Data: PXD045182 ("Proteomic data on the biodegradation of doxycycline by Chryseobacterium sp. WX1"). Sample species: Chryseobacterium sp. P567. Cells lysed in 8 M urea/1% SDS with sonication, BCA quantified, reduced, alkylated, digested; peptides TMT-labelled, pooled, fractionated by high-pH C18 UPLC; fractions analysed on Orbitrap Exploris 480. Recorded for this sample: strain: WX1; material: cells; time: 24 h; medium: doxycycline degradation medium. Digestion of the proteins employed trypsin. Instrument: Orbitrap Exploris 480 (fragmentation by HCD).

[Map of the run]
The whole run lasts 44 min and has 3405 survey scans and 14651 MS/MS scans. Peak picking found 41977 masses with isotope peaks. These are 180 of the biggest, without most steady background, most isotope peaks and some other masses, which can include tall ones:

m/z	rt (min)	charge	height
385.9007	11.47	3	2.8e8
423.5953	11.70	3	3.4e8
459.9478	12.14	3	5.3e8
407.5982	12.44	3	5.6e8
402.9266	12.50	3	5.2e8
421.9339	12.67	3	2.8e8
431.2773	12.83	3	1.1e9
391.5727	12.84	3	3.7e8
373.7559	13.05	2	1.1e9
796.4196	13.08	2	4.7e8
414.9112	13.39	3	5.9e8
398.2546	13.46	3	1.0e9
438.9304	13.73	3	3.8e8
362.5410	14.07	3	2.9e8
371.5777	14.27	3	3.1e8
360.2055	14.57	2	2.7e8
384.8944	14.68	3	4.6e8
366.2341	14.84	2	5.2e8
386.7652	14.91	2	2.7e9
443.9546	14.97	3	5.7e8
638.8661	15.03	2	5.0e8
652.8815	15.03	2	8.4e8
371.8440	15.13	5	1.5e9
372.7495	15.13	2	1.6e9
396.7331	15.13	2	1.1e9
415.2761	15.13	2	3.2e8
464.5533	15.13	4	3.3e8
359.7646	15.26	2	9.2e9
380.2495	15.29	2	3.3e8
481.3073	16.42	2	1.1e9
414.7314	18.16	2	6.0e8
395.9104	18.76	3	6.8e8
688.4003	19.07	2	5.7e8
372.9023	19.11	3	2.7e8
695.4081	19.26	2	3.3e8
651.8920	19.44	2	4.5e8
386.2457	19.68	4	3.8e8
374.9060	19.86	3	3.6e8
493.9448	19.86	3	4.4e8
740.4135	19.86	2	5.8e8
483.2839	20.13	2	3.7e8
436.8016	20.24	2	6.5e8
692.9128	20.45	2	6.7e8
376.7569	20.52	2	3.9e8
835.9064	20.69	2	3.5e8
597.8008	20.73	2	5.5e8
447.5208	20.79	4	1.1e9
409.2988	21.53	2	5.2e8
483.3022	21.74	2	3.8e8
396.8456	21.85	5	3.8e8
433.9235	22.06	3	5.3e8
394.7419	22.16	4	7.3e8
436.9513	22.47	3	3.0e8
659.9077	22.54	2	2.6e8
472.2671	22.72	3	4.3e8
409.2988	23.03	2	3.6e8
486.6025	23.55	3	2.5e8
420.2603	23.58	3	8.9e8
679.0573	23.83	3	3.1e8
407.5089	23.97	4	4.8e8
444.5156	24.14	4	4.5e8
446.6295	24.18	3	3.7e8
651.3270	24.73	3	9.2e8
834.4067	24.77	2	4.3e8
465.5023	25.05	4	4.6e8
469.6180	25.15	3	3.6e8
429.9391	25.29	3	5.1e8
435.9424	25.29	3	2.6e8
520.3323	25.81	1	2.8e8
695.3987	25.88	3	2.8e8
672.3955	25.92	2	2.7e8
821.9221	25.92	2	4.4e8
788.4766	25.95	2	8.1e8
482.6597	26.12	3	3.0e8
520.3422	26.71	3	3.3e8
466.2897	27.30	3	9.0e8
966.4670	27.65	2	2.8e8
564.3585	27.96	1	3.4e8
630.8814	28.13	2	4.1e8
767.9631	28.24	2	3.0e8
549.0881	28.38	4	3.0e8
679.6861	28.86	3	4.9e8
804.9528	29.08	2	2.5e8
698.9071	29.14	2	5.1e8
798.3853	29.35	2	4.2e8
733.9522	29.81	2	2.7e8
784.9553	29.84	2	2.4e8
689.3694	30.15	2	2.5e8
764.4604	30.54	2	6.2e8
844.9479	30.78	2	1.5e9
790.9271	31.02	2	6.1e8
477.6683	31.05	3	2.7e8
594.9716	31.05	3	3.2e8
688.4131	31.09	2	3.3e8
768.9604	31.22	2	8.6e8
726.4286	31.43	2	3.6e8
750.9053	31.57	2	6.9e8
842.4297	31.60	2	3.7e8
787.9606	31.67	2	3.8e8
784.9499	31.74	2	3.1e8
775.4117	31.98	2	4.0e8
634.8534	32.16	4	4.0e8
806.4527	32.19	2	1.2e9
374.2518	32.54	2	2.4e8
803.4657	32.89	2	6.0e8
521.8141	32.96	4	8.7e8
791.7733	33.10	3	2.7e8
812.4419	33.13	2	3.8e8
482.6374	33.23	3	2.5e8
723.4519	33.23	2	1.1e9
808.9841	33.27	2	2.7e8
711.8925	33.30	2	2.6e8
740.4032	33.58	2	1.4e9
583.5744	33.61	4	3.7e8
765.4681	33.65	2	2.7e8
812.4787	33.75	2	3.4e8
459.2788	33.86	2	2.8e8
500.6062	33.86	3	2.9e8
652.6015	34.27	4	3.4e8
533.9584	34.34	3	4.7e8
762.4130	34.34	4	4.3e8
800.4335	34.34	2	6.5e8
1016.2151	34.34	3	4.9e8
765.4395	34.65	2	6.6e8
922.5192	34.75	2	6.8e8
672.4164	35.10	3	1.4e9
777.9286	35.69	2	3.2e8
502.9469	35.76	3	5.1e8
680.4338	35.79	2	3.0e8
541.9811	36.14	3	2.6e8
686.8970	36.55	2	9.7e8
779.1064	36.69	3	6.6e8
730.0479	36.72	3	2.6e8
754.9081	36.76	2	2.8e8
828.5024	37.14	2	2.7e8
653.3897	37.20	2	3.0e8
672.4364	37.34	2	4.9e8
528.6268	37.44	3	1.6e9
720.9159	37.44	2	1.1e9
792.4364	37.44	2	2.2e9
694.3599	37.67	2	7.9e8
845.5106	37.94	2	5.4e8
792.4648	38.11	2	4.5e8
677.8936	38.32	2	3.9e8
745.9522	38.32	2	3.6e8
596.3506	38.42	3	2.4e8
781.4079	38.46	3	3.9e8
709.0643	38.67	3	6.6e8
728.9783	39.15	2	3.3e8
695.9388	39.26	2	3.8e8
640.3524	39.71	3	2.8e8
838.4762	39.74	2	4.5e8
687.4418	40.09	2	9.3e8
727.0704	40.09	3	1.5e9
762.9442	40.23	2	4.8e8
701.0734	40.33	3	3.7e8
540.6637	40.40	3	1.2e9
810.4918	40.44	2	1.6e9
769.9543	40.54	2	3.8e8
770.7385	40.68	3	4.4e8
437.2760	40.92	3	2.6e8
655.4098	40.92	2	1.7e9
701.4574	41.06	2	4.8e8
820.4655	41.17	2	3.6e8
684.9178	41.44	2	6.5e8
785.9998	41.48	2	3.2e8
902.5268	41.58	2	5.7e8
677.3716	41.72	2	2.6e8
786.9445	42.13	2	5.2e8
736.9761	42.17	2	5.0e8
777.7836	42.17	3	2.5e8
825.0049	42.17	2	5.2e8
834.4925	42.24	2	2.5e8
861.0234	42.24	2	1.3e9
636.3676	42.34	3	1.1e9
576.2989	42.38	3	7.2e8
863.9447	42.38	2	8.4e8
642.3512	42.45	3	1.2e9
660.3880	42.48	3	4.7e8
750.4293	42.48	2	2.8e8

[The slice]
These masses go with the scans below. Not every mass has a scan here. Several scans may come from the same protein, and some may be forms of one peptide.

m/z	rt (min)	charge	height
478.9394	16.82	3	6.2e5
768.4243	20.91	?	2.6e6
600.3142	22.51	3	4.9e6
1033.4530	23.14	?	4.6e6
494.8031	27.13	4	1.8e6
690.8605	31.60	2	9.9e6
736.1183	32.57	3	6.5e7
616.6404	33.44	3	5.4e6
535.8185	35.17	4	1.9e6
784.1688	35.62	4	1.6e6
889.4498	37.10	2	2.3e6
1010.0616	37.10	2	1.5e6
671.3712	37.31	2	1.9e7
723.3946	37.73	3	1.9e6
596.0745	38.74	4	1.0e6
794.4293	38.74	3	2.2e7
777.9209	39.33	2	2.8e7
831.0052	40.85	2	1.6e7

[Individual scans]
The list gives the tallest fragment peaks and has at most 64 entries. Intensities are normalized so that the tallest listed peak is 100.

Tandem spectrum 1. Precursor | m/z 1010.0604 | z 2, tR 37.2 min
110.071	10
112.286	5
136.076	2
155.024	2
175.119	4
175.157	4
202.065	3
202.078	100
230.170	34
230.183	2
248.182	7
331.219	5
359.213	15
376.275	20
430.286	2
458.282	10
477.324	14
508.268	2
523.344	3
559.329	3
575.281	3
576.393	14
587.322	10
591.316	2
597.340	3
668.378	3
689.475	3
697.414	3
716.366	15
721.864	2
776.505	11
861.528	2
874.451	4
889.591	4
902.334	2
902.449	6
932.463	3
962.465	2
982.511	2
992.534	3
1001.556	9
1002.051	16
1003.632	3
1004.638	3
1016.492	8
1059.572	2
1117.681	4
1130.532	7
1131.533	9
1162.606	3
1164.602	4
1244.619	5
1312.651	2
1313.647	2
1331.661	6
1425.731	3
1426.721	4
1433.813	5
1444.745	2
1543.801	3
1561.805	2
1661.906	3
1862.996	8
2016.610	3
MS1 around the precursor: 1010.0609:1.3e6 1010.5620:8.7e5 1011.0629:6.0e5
Call: (tmt)-EVEEWNNLSIVTK(tmt)
Estimated confidence: firm
Source protein: AAA family ATPase (EU348_05970, A0A411DK85, Chryseobacterium indologenes)
Annotated peaks: 230.170 intact tag; 376.275 y1; 1002.051 parent-NH3++ isotope; 716.366 b4; 359.213 b1; 576.393 y3; 477.324 y2; 776.505 y5; 458.282 b2; 587.322 b3; 1131.533 b7 isotope; 1001.556 parent-NH3++; 1016.492 b6; 1130.532 b7; 902.449 b5; 331.219 a1; 889.591 y6; 1117.681 y8; 874.451 a5; 1425.731 b10-H2O; 1004.638 y7 isotope; 559.329 a3; 689.475 y4; 1003.632 y7; 430.286 a2

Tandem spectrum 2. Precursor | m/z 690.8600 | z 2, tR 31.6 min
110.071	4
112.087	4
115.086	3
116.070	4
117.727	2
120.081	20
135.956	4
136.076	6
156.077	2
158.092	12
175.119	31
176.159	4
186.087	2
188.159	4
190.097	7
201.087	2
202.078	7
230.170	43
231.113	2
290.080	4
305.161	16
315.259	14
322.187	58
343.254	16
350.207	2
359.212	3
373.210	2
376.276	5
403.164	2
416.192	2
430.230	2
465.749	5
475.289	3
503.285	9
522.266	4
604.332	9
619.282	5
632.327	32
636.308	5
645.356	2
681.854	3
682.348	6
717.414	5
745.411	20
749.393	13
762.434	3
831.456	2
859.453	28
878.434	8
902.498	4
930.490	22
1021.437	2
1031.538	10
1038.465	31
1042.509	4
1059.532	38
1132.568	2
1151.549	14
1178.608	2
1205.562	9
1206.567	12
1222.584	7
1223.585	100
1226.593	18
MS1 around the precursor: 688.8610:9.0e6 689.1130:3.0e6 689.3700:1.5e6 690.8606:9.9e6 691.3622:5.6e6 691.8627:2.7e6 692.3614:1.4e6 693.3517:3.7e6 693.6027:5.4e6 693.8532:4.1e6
Call: (tmt)-LC(cam)EINAEFR
Estimated confidence: firm
Source protein: Small ribosomal subunit protein uS9 (rpsI, A0A411DHU6, Chryseobacterium indologenes)
Annotated peaks: 322.187 y2; 230.170 intact tag; 1059.532 b7; 632.327 b3; 175.119 y1; 1038.465 y8; 859.453 b5; 930.490 b6; 120.081 imm. F; 745.411 b4; 343.254 b1; 305.161 y2-NH3; 315.259 a1; 749.393 y6; 158.092 y1-NH3; 1031.538 a7; 503.285 b2; 604.332 a3; 878.434 y7; 682.348 parent-NH3++; 619.282 y5-NH3; 636.308 y5; 717.414 a4; 902.498 a6; 522.266 y4; 112.087 imm. R-NH3; 290.080 int. C(cam)E; 1042.509 b7-NH3; 681.854 parent-H2O++; 475.289 a2; 403.164 int. C(cam)EI; 831.456 a5; 186.087 int. NA; 201.087 int. AE; 1021.437 y8-NH3

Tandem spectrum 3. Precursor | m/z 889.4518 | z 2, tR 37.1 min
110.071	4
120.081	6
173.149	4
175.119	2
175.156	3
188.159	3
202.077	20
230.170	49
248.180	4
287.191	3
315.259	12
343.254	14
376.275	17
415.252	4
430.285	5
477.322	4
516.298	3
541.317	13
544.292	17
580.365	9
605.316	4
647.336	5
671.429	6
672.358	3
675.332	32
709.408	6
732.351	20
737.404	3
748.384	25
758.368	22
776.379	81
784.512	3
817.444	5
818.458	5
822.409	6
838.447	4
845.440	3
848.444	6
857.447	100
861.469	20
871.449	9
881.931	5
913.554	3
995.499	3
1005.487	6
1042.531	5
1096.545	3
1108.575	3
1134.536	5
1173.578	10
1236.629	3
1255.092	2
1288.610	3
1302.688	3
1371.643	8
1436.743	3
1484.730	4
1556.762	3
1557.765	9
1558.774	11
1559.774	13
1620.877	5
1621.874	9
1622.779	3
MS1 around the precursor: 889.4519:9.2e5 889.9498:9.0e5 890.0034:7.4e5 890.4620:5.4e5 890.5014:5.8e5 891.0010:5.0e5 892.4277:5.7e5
Call: (tmt)-LM(ox)DMGFEEGFK(tmt)
Estimated confidence: good
Source protein: SRPBCC domain-containing protein (EU348_17765, A0A411DRB8, Chryseobacterium indologenes)
Annotated peaks: 857.447 parent-CH4SO++; 230.170 intact tag; 376.275 y1; 343.254 b1; 541.317 b3-CH4SO; 315.259 a1; 1173.578 y8; 580.365 y3; 1371.643 y10-CH4SO; 120.081 imm. F; 1005.487 b7-CH4SO; 709.408 y4; 1042.531 y7; 1134.536 b8-CH4SO; 605.316 b3; 838.447 y5; 1288.610 y9; 672.358 b4-CH4SO

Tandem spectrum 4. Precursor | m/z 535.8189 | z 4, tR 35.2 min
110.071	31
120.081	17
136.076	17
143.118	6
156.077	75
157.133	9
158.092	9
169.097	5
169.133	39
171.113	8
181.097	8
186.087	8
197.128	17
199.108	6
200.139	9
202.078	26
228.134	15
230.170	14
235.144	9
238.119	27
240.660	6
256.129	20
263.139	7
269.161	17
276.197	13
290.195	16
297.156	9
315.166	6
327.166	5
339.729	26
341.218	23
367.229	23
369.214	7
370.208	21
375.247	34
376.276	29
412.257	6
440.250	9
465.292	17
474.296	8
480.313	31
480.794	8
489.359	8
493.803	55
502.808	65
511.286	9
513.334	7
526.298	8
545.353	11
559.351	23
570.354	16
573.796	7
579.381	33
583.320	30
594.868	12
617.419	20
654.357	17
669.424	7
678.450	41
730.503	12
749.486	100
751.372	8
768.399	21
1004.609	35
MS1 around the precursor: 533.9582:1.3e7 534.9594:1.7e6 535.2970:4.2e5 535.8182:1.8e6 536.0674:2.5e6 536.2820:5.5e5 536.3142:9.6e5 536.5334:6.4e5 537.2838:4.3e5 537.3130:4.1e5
Call: (tmt)-HIVVAPTGIAAINAGGVTIH
Estimated confidence: firm
Source protein: AAA family ATPase (EU348_05970, A0A411DK85, Chryseobacterium indologenes)
Annotated peaks: 749.486 b5; 156.077 y1; 502.808 b8++; 493.803 b8-H2O++; 678.450 b4; 1004.609 b8; 375.247 b5++; 579.381 b3; 110.071 imm. H; 480.313 b2; 583.320 y6; 238.119 int. PTG-H2O; 339.729 b4++; 559.351 b9++; 367.229 b1; 768.399 y8; 370.208 y3; 256.129 int. PTG; 465.292 b7-H2O++; 654.357 y7; 269.161 y2; 290.195 b3++; 228.134 int. IN; 230.170 intact tag; 594.868 b10++; 158.092 int. NA-CO; 440.250 int. PTGIA; 511.286 int. PTGIAA; 235.144 y4++; 200.139 int. IN-CO; 474.296 b7++; 181.097 int. PT-H2O; 171.113 int. VA; 526.298 y5; 751.372 y8-NH3; 186.087 int. NA; 369.214 int. VAPT; 315.166 int. GGVT; 143.118 int. VA-CO; 199.108 int. PT; 240.660 b2++; 169.097 int. AP; 327.166 int. APTG

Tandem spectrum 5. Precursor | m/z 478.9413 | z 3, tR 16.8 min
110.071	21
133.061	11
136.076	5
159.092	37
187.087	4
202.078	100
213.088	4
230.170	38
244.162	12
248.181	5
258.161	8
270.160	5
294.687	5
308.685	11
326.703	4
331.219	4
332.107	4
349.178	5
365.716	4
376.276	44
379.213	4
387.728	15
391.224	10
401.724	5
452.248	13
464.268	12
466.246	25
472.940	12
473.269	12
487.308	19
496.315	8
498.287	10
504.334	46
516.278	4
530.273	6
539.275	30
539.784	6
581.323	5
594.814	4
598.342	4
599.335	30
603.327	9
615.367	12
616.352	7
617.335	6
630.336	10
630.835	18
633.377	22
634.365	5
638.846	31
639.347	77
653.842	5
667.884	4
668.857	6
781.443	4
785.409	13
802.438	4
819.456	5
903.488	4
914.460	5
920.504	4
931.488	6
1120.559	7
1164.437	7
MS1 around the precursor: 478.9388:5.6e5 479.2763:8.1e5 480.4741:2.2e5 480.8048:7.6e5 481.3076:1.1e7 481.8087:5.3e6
Call: (tmt)-RETWEQK(tmt)
Estimated confidence: firm
Source protein: AAA family ATPase (EU348_05970, A0A411DK85, Chryseobacterium indologenes)
Annotated peaks: 504.334 y2; 376.276 y1; 230.170 intact tag; 159.092 imm. W; 599.335 b3-NH3; 466.246 b5++; 633.377 y3; 487.308 y2-NH3; 785.409 b4-NH3; 473.269 parent-NH3+++; 472.940 parent-H2O+++; 615.367 y3-H2O; 308.685 b3++; 498.287 b2-NH3; 258.161 b2++; 931.488 b5; 530.273 b6++; 914.460 b5-NH3; 819.456 y4; 401.724 b4++; 920.504 y5; 903.488 a5; 802.438 b4

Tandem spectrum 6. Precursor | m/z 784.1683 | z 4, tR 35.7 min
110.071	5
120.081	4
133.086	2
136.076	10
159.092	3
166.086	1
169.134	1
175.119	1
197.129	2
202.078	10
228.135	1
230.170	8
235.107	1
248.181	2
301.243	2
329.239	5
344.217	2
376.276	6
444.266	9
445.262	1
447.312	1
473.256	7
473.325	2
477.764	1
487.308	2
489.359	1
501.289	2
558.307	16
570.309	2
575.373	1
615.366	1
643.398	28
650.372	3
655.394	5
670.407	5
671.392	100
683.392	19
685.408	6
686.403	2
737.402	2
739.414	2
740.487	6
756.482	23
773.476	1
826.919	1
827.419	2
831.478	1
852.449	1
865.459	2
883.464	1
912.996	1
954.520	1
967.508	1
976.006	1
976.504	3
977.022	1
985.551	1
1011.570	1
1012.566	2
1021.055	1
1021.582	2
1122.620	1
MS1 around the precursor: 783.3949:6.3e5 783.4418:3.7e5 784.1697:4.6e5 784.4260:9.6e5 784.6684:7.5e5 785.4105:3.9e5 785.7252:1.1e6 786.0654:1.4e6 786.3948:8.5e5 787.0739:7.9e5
Call: (tmt)-GISYSQTQSGAYALLLEHEETHIK(tmt)
Estimated confidence: good
Source protein: Bifunctional nuclease family protein (EG352_04235, A0AAD1DTR3, Chryseobacterium indologenes)
Annotated peaks: 136.076 imm. Y; 230.170 intact tag; 376.276 y1; 110.071 imm. H; 650.372 b4; 487.308 b3; 737.402 b5; 865.459 b6; 739.414 y10++; 1122.620 y7; 489.359 y2; 985.551 y6; 831.478 y12++

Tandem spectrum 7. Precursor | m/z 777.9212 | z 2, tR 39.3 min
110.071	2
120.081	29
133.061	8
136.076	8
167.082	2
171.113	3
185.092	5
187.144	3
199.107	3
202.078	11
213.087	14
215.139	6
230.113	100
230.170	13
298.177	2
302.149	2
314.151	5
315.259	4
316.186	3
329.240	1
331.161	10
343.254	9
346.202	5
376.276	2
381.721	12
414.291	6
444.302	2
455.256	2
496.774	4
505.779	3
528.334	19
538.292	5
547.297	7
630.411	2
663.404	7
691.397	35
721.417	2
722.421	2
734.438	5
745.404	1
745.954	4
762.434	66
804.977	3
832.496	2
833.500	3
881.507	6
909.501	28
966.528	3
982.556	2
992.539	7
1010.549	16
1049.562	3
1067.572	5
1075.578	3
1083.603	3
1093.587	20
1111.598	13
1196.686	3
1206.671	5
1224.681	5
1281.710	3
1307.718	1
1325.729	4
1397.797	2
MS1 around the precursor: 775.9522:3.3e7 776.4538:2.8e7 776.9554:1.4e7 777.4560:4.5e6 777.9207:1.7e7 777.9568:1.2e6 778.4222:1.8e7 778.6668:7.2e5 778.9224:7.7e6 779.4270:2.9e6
Call: (tmt)-IANYAFTTLTPN
Estimated confidence: firm
Source protein: GTPase Obg (obgE, A0A1Z3VX98, Chryseobacterium indologenes)
Annotated peaks: 230.113 y2; 762.434 b5; 691.397 b4; 120.081 imm. F; 909.501 b6; 1093.587 b8-H2O; 528.334 b3; 1010.549 b7; 213.087 y2-NH3; 1111.598 b8; 230.170 intact tag; 331.161 y3; 343.254 b1; 133.061 y1; 136.076 imm. Y; 663.404 a4; 992.539 b7-H2O; 414.291 b2; 881.507 a6; 215.139 int. TL; 1224.681 b9; 1206.671 b9-H2O; 734.438 a5; 315.259 a1; 1325.729 b10; 316.186 int. TTL; 199.107 int. TP; 171.113 int. TP-CO; 1083.603 a8; 1196.686 a9; 187.144 int. TL-CO; 982.556 a7; 298.177 int. TTL-H2O; 1307.718 b10-H2O; 745.404 b5-NH3

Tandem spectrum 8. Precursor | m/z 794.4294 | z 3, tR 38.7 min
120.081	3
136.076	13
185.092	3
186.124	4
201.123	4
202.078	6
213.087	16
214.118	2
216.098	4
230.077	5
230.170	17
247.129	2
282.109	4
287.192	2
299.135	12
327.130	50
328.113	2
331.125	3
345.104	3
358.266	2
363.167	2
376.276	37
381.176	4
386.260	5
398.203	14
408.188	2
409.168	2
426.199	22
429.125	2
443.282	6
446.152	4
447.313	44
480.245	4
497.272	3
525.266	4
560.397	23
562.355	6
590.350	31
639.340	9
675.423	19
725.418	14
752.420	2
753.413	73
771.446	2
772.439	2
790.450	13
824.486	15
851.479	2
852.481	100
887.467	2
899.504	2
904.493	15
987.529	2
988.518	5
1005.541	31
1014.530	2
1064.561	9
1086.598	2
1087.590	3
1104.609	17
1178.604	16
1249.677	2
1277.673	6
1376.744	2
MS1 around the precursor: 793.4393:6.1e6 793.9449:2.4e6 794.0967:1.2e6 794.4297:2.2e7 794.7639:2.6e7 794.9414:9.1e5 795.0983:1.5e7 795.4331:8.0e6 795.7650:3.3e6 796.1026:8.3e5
Call: (tmt)-GVGFYVPDNVVTNDDLAK(tmt)
Estimated confidence: firm
Source protein: Beta-ketoacyl-[acyl-carrier-protein] synthase III (fabH, A0A411DIT0, Chryseobacterium indologenes)
Annotated peaks: 852.481 b6; 753.413 b5; 327.130 int. PDN; 447.313 y2; 376.276 y1; 590.350 b4; 1005.541 y7; 560.397 y3; 426.199 int. VPDN; 675.423 y4; 230.170 intact tag; 1104.609 y8; 1178.604 b9; 213.087 int. PD; 824.486 a6; 904.493 y6; 725.418 a5; 136.076 imm. Y; 790.450 y5; 1064.561 b8; 562.355 a4; 443.282 b3; 1277.673 b10; 988.518 y7-NH3; 386.260 b2; 230.077 int. DN; 216.098 int. TN; 446.152 int. TNDD; 201.123 int. VT; 525.266 int. PDNVV; 186.124 int. NV-CO; 1087.590 y8-NH3; 345.104 int. NDD; 120.081 imm. F; 185.092 int. PD-CO; 331.125 int. TND; 887.467 y6-NH3; 1086.598 y8-H2O; 987.529 y7-H2O; 287.192 b1; 1376.744 b11; 214.118 int. NV; 358.266 a2; 1249.677 a10; 772.439 y5-H2O

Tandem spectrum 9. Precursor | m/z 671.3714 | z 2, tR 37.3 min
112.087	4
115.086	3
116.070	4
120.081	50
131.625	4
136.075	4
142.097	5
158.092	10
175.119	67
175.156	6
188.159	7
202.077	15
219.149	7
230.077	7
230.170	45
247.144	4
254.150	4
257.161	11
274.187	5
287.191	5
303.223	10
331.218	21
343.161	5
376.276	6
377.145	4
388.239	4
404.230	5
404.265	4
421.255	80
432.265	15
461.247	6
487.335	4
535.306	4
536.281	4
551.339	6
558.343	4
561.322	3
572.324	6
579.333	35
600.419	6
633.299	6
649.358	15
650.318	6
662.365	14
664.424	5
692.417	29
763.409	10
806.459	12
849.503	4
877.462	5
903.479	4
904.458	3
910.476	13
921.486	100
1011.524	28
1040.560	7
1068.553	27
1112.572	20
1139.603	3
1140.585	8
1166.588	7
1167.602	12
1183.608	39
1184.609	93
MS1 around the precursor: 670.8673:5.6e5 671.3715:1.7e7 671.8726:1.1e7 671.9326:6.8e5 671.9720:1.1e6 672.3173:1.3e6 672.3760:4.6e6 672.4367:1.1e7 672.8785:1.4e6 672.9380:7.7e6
Call: (tmt)-TTFLNDFVR
Estimated confidence: firm
Source protein: AAA family ATPase (EU348_05970, A0A411DK85, Chryseobacterium indologenes)
Annotated peaks: 921.486 b6; 421.255 y3; 175.119 y1; 120.081 imm. F; 230.170 intact tag; 579.333 b3; 692.417 b4; 1011.524 y8; 1068.553 b7; 331.218 b1; 432.265 b2; 662.365 parent-H2O++; 910.476 y7; 806.459 b5; 257.161 y2-NH3; 158.092 y1-NH3; 763.409 y6; 303.223 a1; 1040.560 a7; 230.077 int. ND; 219.149 int. FV-CO; 551.339 a3; 650.318 y5; 633.299 y5-NH3; 404.230 y3-NH3; 274.187 y2; 343.161 int. LND; 664.424 a4; 377.145 int. NDF; 536.281 y4; 112.087 imm. R-NH3; 903.479 b6-H2O; 247.144 int. FV; 561.322 b3-H2O; 904.458 b6-NH3

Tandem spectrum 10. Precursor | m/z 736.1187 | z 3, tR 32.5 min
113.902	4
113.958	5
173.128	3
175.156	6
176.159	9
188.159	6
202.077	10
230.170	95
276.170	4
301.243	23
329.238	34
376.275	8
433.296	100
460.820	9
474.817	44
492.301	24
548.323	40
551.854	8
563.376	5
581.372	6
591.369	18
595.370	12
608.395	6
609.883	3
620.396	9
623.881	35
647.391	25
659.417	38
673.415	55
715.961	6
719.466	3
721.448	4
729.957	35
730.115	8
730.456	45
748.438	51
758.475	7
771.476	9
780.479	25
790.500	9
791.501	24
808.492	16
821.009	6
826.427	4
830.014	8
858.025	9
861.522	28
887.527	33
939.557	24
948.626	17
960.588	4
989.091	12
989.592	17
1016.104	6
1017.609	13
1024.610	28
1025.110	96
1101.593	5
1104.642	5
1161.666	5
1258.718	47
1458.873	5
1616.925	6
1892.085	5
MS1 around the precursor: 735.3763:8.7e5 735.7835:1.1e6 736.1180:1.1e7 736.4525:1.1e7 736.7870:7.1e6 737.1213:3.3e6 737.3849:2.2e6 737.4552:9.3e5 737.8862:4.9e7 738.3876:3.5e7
Call: (tmt)-VYVK(tmt)PGSGVITVN(deam)GK(tmt)
Estimated confidence: firm
Source protein: Small ribosomal subunit protein uS9 (rpsI, A0A411DHU6, Chryseobacterium indologenes)
Annotated peaks: 433.296 y2; 230.170 intact tag; 673.415 b9++; 748.438 y5; 1258.718 y11; 730.456 b10++ isotope; 474.817 b4++; 548.323 y3; 729.957 b10++; 623.881 b8++; 329.238 b1; 887.527 b13++; 861.522 y6; 647.391 y4; 780.479 b11++; 939.557 y14++; 492.301 b2; 301.243 a1; 591.369 b3; 948.626 b4; 808.492 y12++; 1017.609 y8; 595.370 b7++; 771.476 b11-H2O++; 858.025 y13++; 620.396 int. YVK(tmt); 376.275 y1; 730.115 parent-H2O+++; 551.854 b6++; 830.014 b12++; 821.009 b12-H2O++; 1161.666 y10; 1104.642 y9; 563.376 a3; 960.588 y7; 721.448 b10-NH3++

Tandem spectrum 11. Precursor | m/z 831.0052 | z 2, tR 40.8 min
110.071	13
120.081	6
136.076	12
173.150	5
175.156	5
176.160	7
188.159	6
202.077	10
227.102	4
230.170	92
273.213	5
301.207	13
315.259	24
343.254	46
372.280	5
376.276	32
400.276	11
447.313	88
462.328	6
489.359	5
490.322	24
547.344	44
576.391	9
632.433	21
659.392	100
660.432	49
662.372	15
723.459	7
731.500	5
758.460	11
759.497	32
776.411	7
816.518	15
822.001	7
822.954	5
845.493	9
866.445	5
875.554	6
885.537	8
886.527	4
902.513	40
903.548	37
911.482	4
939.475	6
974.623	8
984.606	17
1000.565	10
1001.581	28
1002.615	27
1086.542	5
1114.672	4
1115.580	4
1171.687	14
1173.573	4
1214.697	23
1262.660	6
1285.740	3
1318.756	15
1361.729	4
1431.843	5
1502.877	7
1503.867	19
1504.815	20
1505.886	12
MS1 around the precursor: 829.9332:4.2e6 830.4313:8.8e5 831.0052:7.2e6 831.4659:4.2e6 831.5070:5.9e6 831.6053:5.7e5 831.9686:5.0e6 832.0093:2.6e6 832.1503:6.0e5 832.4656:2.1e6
Call: (tmt)-LFGIVGSVPDAK(tmt)
Estimated confidence: firm
Source protein: Efflux RND transporter permease subunit (EU348_22145, A0A411DTR5, Chryseobacterium indologenes)
Annotated peaks: 659.392 y4; 230.170 intact tag; 447.313 y2; 660.432 b4; 343.254 b1; 547.344 b3; 902.513 y7; 903.548 b7; 759.497 b5; 376.276 y1; 1001.581 y8; 1002.615 b8; 490.322 b2; 315.259 a1; 1214.697 b10; 632.433 a4; 984.606 b8-H2O; 1318.756 y11; 816.518 b6; 1171.687 y10; 758.460 y5; 845.493 y6; 885.537 b7-H2O; 974.623 a8; 822.001 parent-H2O++; 875.554 a7; 462.328 a2; 120.081 imm. F; 731.500 a5; 1114.672 y9; 1285.740 b11

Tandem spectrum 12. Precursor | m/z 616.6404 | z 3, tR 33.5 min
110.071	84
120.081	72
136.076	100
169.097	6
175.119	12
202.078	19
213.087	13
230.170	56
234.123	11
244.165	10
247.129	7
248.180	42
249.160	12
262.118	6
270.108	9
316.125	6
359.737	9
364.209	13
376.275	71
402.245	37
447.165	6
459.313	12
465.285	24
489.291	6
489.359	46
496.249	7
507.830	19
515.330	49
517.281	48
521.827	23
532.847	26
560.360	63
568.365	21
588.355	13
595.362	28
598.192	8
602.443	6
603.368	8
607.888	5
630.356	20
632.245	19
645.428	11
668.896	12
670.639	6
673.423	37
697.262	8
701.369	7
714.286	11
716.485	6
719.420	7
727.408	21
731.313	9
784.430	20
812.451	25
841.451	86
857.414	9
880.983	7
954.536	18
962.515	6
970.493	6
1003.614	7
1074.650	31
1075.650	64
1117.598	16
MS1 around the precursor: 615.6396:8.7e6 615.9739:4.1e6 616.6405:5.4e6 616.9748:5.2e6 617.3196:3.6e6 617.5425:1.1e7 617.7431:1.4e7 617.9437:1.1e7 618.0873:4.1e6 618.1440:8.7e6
Call: NSNMNAVYLGGPDLGLGR
Estimated confidence: firm
Source protein: a variant or close relative of M13 family peptidase (EU348_16575, A0A411DQS2, Chryseobacterium indologenes)
Annotated peaks: 136.076 imm. Y; 841.451 y9; 515.330 y5; 402.245 y4; 727.408 y7; 784.430 y8; 630.356 y6; 632.245 b6; 954.536 y10; 1117.598 y11; 364.209 y7++; 175.119 y1; 714.286 b7-NH3; 731.313 b7; 270.108 int. GPD; 316.125 b3; 447.165 b4

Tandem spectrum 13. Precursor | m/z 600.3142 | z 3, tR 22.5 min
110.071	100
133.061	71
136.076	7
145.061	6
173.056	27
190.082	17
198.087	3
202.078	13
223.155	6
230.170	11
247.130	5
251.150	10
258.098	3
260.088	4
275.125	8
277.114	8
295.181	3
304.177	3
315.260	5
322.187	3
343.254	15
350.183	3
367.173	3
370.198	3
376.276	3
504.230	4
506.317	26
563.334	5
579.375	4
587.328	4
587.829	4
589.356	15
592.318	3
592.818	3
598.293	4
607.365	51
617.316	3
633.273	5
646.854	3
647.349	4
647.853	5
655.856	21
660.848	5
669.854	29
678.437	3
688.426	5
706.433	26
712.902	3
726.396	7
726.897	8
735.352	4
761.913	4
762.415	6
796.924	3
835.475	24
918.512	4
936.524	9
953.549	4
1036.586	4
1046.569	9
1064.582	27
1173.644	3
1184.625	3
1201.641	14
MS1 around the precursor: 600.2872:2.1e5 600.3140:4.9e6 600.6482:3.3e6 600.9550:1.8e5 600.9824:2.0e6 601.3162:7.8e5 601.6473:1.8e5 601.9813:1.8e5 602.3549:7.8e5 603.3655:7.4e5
Call: (tmt)-LYTVETQHHLASGN
Estimated confidence: firm
Source protein: Universal stress protein (EU348_18580, A0A411DRT4, Chryseobacterium indologenes)
Annotated peaks: 110.071 imm. H; 133.061 y1; 607.365 b3; 669.854 b9++; 173.056 y2-NH3; 1064.582 b7; 506.317 b2; 706.433 b4; 835.475 b5; 190.082 y2; 589.356 b3-H2O; 343.254 b1; 1201.641 b8; 230.170 intact tag; 251.150 int. HL; 1046.569 b7-H2O; 936.524 b6; 277.114 y3; 275.125 int. HH; 726.897 b10++ isotope; 726.396 b10++; 136.076 imm. Y; 223.155 int. HL-CO; 145.061 int. SG; 762.415 b11++ isotope; 247.130 int. HH-CO; 315.260 a1; 660.848 b9-H2O++; 688.426 b4-H2O; 598.293 y6; 579.375 a3; 504.230 int. TQHH; 918.512 b6-H2O; 260.088 y3-NH3; 761.913 b11++; 1036.586 a7; 735.352 y7; 678.437 a4; 1184.625 b8-NH3; 1173.644 a8; 592.818 b8-H2O++ isotope; 367.173 int. TQH; 796.924 b12-NH3++; 592.318 b8-H2O++; 322.187 int. HLA

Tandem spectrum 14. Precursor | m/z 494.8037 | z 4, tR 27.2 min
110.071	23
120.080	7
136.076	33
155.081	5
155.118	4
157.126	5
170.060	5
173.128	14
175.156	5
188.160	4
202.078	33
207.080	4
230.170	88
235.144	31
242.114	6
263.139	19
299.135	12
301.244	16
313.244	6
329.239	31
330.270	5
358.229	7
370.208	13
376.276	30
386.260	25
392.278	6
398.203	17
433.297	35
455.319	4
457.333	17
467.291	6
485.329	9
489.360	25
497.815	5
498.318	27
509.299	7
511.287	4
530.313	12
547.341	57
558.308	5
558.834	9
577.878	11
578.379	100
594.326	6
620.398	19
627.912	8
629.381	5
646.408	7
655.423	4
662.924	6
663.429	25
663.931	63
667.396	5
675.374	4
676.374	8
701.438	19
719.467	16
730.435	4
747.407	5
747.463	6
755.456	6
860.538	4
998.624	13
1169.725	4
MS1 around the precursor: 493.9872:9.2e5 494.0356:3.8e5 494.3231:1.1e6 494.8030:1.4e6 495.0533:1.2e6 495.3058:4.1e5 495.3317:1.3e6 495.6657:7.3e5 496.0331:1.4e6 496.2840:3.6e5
Call: VYVK(tmt)PGSGVITVNGK(tmt)
Estimated confidence: firm
Source protein: Small ribosomal subunit protein uS9 (rpsI, A0A411DHU6, Chryseobacterium indologenes)
Annotated peaks: 230.170 intact tag; 547.341 y3; 433.297 y2; 136.076 imm. Y; 235.144 a2; 376.276 y1; 263.139 b2; 620.398 int. YVK(tmt); 398.203 int. PGSGV; 719.467 b4; 998.624 y8-H2O; 299.135 int. PGSG; 530.313 y3-NH3; 558.834 b9++; 509.299 b8++; 646.408 y4; 747.463 y5; 242.114 int. PGS; 860.538 y6; 730.435 y5-NH3; 511.287 int. PGSGVI

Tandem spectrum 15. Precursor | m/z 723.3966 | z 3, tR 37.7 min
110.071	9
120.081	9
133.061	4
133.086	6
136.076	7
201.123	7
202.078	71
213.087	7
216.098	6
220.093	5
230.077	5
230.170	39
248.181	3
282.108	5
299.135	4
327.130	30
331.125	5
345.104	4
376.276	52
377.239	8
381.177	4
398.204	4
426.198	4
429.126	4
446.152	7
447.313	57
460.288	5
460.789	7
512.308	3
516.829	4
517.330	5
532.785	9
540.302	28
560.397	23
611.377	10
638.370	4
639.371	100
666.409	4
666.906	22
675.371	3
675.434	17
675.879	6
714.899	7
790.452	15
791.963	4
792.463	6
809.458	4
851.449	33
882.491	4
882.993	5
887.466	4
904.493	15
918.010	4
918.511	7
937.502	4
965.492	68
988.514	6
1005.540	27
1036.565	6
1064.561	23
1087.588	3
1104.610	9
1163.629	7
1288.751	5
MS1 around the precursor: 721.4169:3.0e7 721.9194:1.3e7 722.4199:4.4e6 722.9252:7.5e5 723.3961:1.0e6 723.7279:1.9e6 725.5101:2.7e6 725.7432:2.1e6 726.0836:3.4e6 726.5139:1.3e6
Compared with scan 8, this peptide measures about 213.10 Da lighter. Shared peaks include that scan's y1, y2, y3, y5, y6, y7 and y8. Shifted by that mass: that scan's b5 to 540.302 (b2 here), b6 to 639.371 (b3 here), b8 to 851.449 (b5 here), b9 to 965.492 (b6 here), b10 to 1064.561 (b7 here).
Call: (tmt)-FYVPDNVVTNDDLAK(tmt)
Estimated confidence: good
Source protein: Beta-ketoacyl-[acyl-carrier-protein] synthase III (fabH, A0A411DIT0, Chryseobacterium indologenes)
Annotated peaks: 639.371 b3; 965.492 b6; 447.313 y2; 376.276 y1; 230.170 intact tag; 851.449 b5; 327.130 int. PDN; 540.302 b2; 1005.540 y7; 1064.561 b7; 560.397 y3; 904.493 y6; 790.452 y5; 611.377 a3; 1104.610 y8; 120.081 imm. F; 377.239 b1; 201.123 int. VT; 1163.629 b8; 213.087 int. PD; 446.152 int. TNDD; 136.076 imm. Y; 216.098 int. TN; 988.514 y7-NH3; 1036.565 a7; 230.077 int. DN; 331.125 int. TND; 937.502 a6; 426.198 int. VPDN; 345.104 int. NDD; 887.466 y6-NH3; 1087.588 y8-NH3; 512.308 a2

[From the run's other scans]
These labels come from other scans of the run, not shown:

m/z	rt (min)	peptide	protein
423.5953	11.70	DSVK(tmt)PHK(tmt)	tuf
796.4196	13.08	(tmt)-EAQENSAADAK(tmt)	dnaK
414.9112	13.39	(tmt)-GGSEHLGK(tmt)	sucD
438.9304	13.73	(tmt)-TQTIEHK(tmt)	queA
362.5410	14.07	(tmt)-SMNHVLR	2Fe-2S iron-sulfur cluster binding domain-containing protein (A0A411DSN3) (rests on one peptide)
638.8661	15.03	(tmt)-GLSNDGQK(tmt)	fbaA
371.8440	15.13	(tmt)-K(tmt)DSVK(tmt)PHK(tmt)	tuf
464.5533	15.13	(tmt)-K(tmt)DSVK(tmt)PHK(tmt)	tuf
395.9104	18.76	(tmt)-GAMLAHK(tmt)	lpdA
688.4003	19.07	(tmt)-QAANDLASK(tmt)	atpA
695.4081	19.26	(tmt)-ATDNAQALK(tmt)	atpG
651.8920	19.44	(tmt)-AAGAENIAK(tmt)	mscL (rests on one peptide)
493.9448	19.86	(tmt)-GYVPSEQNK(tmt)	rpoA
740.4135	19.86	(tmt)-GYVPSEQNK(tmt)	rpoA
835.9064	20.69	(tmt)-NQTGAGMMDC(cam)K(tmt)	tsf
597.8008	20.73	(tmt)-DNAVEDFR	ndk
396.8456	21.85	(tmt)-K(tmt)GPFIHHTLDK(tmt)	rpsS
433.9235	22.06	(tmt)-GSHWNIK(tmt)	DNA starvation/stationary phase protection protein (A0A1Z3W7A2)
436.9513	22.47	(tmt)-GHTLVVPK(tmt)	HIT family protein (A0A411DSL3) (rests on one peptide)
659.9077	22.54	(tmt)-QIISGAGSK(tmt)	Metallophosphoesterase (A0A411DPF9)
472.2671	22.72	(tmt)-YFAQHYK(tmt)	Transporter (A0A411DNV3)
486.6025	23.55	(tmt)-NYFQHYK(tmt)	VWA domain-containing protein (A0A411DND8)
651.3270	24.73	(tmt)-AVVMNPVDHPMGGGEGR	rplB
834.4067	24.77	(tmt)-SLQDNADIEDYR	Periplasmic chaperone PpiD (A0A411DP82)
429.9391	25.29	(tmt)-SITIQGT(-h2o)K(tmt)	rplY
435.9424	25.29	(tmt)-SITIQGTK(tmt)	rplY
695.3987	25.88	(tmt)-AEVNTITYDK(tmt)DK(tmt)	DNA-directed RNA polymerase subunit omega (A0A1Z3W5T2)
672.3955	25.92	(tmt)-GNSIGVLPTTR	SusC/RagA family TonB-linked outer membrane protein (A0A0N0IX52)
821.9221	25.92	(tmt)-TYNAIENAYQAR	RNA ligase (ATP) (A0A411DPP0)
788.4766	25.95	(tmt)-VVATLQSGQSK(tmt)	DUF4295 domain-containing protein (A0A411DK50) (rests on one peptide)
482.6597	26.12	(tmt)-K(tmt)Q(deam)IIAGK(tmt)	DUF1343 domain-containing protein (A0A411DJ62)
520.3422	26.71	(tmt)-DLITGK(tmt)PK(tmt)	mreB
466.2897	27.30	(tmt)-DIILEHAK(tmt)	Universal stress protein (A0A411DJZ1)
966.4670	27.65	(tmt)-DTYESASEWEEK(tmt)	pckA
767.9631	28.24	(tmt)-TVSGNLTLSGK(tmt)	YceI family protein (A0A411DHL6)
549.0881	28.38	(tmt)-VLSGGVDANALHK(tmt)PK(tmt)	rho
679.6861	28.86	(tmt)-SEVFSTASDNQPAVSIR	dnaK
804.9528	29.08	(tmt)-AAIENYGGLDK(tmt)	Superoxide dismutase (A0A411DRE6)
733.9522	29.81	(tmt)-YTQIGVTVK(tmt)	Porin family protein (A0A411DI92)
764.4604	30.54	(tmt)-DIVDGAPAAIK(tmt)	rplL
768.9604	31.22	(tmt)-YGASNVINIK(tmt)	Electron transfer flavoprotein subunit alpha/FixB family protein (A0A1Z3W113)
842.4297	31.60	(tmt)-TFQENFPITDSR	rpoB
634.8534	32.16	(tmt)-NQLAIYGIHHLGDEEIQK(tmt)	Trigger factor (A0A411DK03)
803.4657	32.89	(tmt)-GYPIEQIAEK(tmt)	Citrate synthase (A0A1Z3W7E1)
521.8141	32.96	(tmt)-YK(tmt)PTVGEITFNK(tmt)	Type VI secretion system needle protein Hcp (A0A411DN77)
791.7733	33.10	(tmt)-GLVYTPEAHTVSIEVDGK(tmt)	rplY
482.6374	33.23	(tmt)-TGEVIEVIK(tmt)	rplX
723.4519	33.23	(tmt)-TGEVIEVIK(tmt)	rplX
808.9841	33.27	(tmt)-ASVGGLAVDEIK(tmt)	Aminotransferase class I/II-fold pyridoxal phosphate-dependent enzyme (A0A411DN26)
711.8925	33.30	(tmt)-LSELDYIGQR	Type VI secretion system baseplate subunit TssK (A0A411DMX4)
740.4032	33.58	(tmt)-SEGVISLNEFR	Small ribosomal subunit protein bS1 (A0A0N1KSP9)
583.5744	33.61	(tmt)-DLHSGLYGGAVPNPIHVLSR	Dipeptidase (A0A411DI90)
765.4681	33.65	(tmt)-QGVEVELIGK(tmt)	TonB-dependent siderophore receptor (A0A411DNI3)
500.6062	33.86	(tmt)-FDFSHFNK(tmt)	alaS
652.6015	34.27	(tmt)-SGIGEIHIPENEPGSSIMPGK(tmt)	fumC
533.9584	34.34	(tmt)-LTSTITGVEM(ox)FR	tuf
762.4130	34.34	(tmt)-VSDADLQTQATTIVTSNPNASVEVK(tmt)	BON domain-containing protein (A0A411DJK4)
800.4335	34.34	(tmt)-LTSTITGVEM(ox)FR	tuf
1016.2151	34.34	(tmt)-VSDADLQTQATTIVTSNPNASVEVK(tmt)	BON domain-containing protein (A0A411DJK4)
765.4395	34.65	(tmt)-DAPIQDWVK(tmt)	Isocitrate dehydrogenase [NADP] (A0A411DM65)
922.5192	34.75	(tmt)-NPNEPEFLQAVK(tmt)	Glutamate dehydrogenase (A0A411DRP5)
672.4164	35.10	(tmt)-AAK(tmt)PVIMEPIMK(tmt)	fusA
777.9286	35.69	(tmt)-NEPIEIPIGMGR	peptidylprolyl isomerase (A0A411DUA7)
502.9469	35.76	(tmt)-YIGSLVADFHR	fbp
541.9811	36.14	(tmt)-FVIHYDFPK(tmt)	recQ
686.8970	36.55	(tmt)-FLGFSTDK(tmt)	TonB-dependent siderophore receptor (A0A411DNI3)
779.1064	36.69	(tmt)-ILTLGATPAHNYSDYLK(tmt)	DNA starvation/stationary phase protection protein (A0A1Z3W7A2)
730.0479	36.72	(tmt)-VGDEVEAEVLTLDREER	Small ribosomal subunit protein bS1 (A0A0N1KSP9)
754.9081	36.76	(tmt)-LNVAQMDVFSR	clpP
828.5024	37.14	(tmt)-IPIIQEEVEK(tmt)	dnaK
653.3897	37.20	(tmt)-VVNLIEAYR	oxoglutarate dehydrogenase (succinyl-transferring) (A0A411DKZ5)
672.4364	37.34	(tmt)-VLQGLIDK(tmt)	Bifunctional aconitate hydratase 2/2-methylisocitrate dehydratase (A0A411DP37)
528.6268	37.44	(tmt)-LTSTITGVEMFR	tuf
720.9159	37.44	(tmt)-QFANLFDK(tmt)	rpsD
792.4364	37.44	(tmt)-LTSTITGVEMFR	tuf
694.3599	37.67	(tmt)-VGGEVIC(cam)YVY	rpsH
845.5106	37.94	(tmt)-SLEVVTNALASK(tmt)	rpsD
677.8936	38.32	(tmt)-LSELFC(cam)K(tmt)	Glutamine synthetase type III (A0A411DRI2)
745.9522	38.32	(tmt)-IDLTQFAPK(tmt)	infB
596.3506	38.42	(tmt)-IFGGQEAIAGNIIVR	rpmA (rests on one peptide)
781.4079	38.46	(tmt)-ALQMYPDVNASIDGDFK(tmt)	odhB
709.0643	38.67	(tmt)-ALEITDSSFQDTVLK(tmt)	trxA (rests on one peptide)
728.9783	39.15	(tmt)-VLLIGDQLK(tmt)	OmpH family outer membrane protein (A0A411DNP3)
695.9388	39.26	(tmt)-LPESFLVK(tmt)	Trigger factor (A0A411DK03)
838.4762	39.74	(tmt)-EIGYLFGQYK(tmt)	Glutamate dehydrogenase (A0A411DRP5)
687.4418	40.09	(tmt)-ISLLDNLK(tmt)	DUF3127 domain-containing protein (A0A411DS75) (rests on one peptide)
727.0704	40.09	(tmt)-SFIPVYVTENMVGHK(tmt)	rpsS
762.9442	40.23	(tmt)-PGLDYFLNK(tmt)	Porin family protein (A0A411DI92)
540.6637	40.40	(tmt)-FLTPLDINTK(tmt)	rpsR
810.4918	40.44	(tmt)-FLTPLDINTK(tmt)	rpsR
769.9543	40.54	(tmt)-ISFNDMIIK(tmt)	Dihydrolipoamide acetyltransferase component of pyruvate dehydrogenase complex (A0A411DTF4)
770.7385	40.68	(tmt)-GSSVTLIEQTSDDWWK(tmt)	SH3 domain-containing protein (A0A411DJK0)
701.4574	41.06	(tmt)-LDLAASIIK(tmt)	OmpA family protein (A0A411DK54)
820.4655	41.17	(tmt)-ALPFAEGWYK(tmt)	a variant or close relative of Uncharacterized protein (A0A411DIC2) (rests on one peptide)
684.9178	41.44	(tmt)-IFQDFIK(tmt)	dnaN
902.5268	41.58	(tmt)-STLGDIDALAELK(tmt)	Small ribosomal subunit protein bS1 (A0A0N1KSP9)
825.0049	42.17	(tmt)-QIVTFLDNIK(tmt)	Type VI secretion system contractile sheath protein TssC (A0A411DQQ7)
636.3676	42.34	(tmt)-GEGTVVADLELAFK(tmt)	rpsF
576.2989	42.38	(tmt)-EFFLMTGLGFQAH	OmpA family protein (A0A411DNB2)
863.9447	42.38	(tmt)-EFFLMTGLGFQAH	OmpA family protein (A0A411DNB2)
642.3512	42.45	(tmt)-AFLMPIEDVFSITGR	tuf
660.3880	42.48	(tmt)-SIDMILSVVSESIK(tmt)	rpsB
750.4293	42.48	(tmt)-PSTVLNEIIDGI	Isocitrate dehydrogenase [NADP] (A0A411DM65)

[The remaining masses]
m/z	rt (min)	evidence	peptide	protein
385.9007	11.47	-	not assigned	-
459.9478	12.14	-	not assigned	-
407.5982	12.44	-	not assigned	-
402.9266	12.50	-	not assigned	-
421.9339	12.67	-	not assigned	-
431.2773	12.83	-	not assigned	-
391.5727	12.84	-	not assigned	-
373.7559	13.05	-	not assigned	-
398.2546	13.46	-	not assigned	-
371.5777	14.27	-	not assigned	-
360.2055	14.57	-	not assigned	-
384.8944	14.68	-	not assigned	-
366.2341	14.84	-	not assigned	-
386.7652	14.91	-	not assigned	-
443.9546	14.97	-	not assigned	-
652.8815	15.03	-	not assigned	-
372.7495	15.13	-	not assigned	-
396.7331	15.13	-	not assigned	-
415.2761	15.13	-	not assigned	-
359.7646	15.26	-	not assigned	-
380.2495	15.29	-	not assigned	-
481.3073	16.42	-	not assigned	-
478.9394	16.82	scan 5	(tmt)-RETWEQK(tmt)	AAA family ATPase (A0A411DK85)
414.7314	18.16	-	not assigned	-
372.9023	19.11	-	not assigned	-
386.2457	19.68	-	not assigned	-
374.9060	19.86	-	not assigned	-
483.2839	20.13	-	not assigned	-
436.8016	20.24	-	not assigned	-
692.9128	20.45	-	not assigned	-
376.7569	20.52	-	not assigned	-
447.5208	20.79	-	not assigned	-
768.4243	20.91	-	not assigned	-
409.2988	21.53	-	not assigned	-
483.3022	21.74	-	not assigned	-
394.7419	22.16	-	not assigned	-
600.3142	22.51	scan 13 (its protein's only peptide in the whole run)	(tmt)-LYTVETQHHLASGN	Universal stress protein (A0A411DRT4) (rests on one peptide)
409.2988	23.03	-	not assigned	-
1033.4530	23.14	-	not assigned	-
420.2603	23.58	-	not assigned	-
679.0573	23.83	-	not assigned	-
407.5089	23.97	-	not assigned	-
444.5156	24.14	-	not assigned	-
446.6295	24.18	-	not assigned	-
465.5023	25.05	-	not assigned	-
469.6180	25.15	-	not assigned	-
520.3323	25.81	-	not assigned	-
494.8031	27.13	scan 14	VYVK(tmt)PGSGVITVNGK(tmt)	rpsI
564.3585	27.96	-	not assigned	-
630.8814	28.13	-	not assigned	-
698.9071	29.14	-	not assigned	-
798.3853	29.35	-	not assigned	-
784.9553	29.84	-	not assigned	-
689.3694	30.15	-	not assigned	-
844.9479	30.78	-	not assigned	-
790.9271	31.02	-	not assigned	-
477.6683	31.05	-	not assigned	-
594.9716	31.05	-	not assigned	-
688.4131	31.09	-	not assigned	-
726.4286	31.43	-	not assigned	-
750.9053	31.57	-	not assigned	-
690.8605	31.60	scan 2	(tmt)-LC(cam)EINAEFR	rpsI
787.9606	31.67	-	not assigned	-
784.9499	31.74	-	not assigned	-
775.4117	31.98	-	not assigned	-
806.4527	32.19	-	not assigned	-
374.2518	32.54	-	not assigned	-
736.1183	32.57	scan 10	(tmt)-VYVK(tmt)PGSGVITVN(deam)GK(tmt)	rpsI
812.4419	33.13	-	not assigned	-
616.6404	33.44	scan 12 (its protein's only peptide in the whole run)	NSNMNAVYLGGPDLGLGR	a variant or close relative of M13 family peptidase (A0A411DQS2) (rests on one peptide)
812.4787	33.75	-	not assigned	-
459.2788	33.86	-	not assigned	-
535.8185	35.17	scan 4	(tmt)-HIVVAPTGIAAINAGGVTIH	AAA family ATPase (A0A411DK85)
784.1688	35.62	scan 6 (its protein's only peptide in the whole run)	(tmt)-GISYSQTQSGAYALLLEHEETHIK(tmt)	Bifunctional nuclease family protein (A0AAD1DTR3) (rests on one peptide)
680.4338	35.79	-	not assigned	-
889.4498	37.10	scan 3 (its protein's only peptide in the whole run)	(tmt)-LM(ox)DMGFEEGFK(tmt)	SRPBCC domain-containing protein (A0A411DRB8) (rests on one peptide)
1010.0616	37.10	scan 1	(tmt)-EVEEWNNLSIVTK(tmt)	AAA family ATPase (A0A411DK85)
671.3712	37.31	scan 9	(tmt)-TTFLNDFVR	AAA family ATPase (A0A411DK85)
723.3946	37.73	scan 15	(tmt)-FYVPDNVVTNDDLAK(tmt)	fabH
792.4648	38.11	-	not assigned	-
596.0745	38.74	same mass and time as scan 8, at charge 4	(tmt)-GVGFYVPDNVVTNDDLAK(tmt)	fabH
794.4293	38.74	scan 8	(tmt)-GVGFYVPDNVVTNDDLAK(tmt)	fabH
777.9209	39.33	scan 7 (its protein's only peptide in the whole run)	(tmt)-IANYAFTTLTPN	obgE (rests on one peptide)
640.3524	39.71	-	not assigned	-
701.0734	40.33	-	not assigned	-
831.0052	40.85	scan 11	(tmt)-LFGIVGSVPDAK(tmt)	Efflux RND transporter permease subunit (A0A411DTR5)
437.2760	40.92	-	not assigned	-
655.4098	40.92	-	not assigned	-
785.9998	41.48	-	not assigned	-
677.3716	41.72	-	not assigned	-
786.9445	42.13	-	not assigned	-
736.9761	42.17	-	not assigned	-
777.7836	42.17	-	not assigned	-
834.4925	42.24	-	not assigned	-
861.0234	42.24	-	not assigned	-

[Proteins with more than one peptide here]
- Scans 1, 4, 5 and 9: 4 peptides of AAA family ATPase (EU348_05970, A0A411DK85, Chryseobacterium indologenes). These scans cover residues 27-35, 41-60, 332-338 and 464-476 of its 708 residues.
- Scans 2, 10 and 14: 2 peptides of Small ribosomal subunit protein uS9 (rpsI, A0A411DHU6, Chryseobacterium indologenes). These scans cover residues 17-31 and 85-93 of its 128 residues.
- Scans 8 and 15: 2 peptides of Beta-ketoacyl-[acyl-carrier-protein] synthase III (fabH, A0A411DIT0, Chryseobacterium indologenes). These scans cover residues 8-25 of its 340 residues.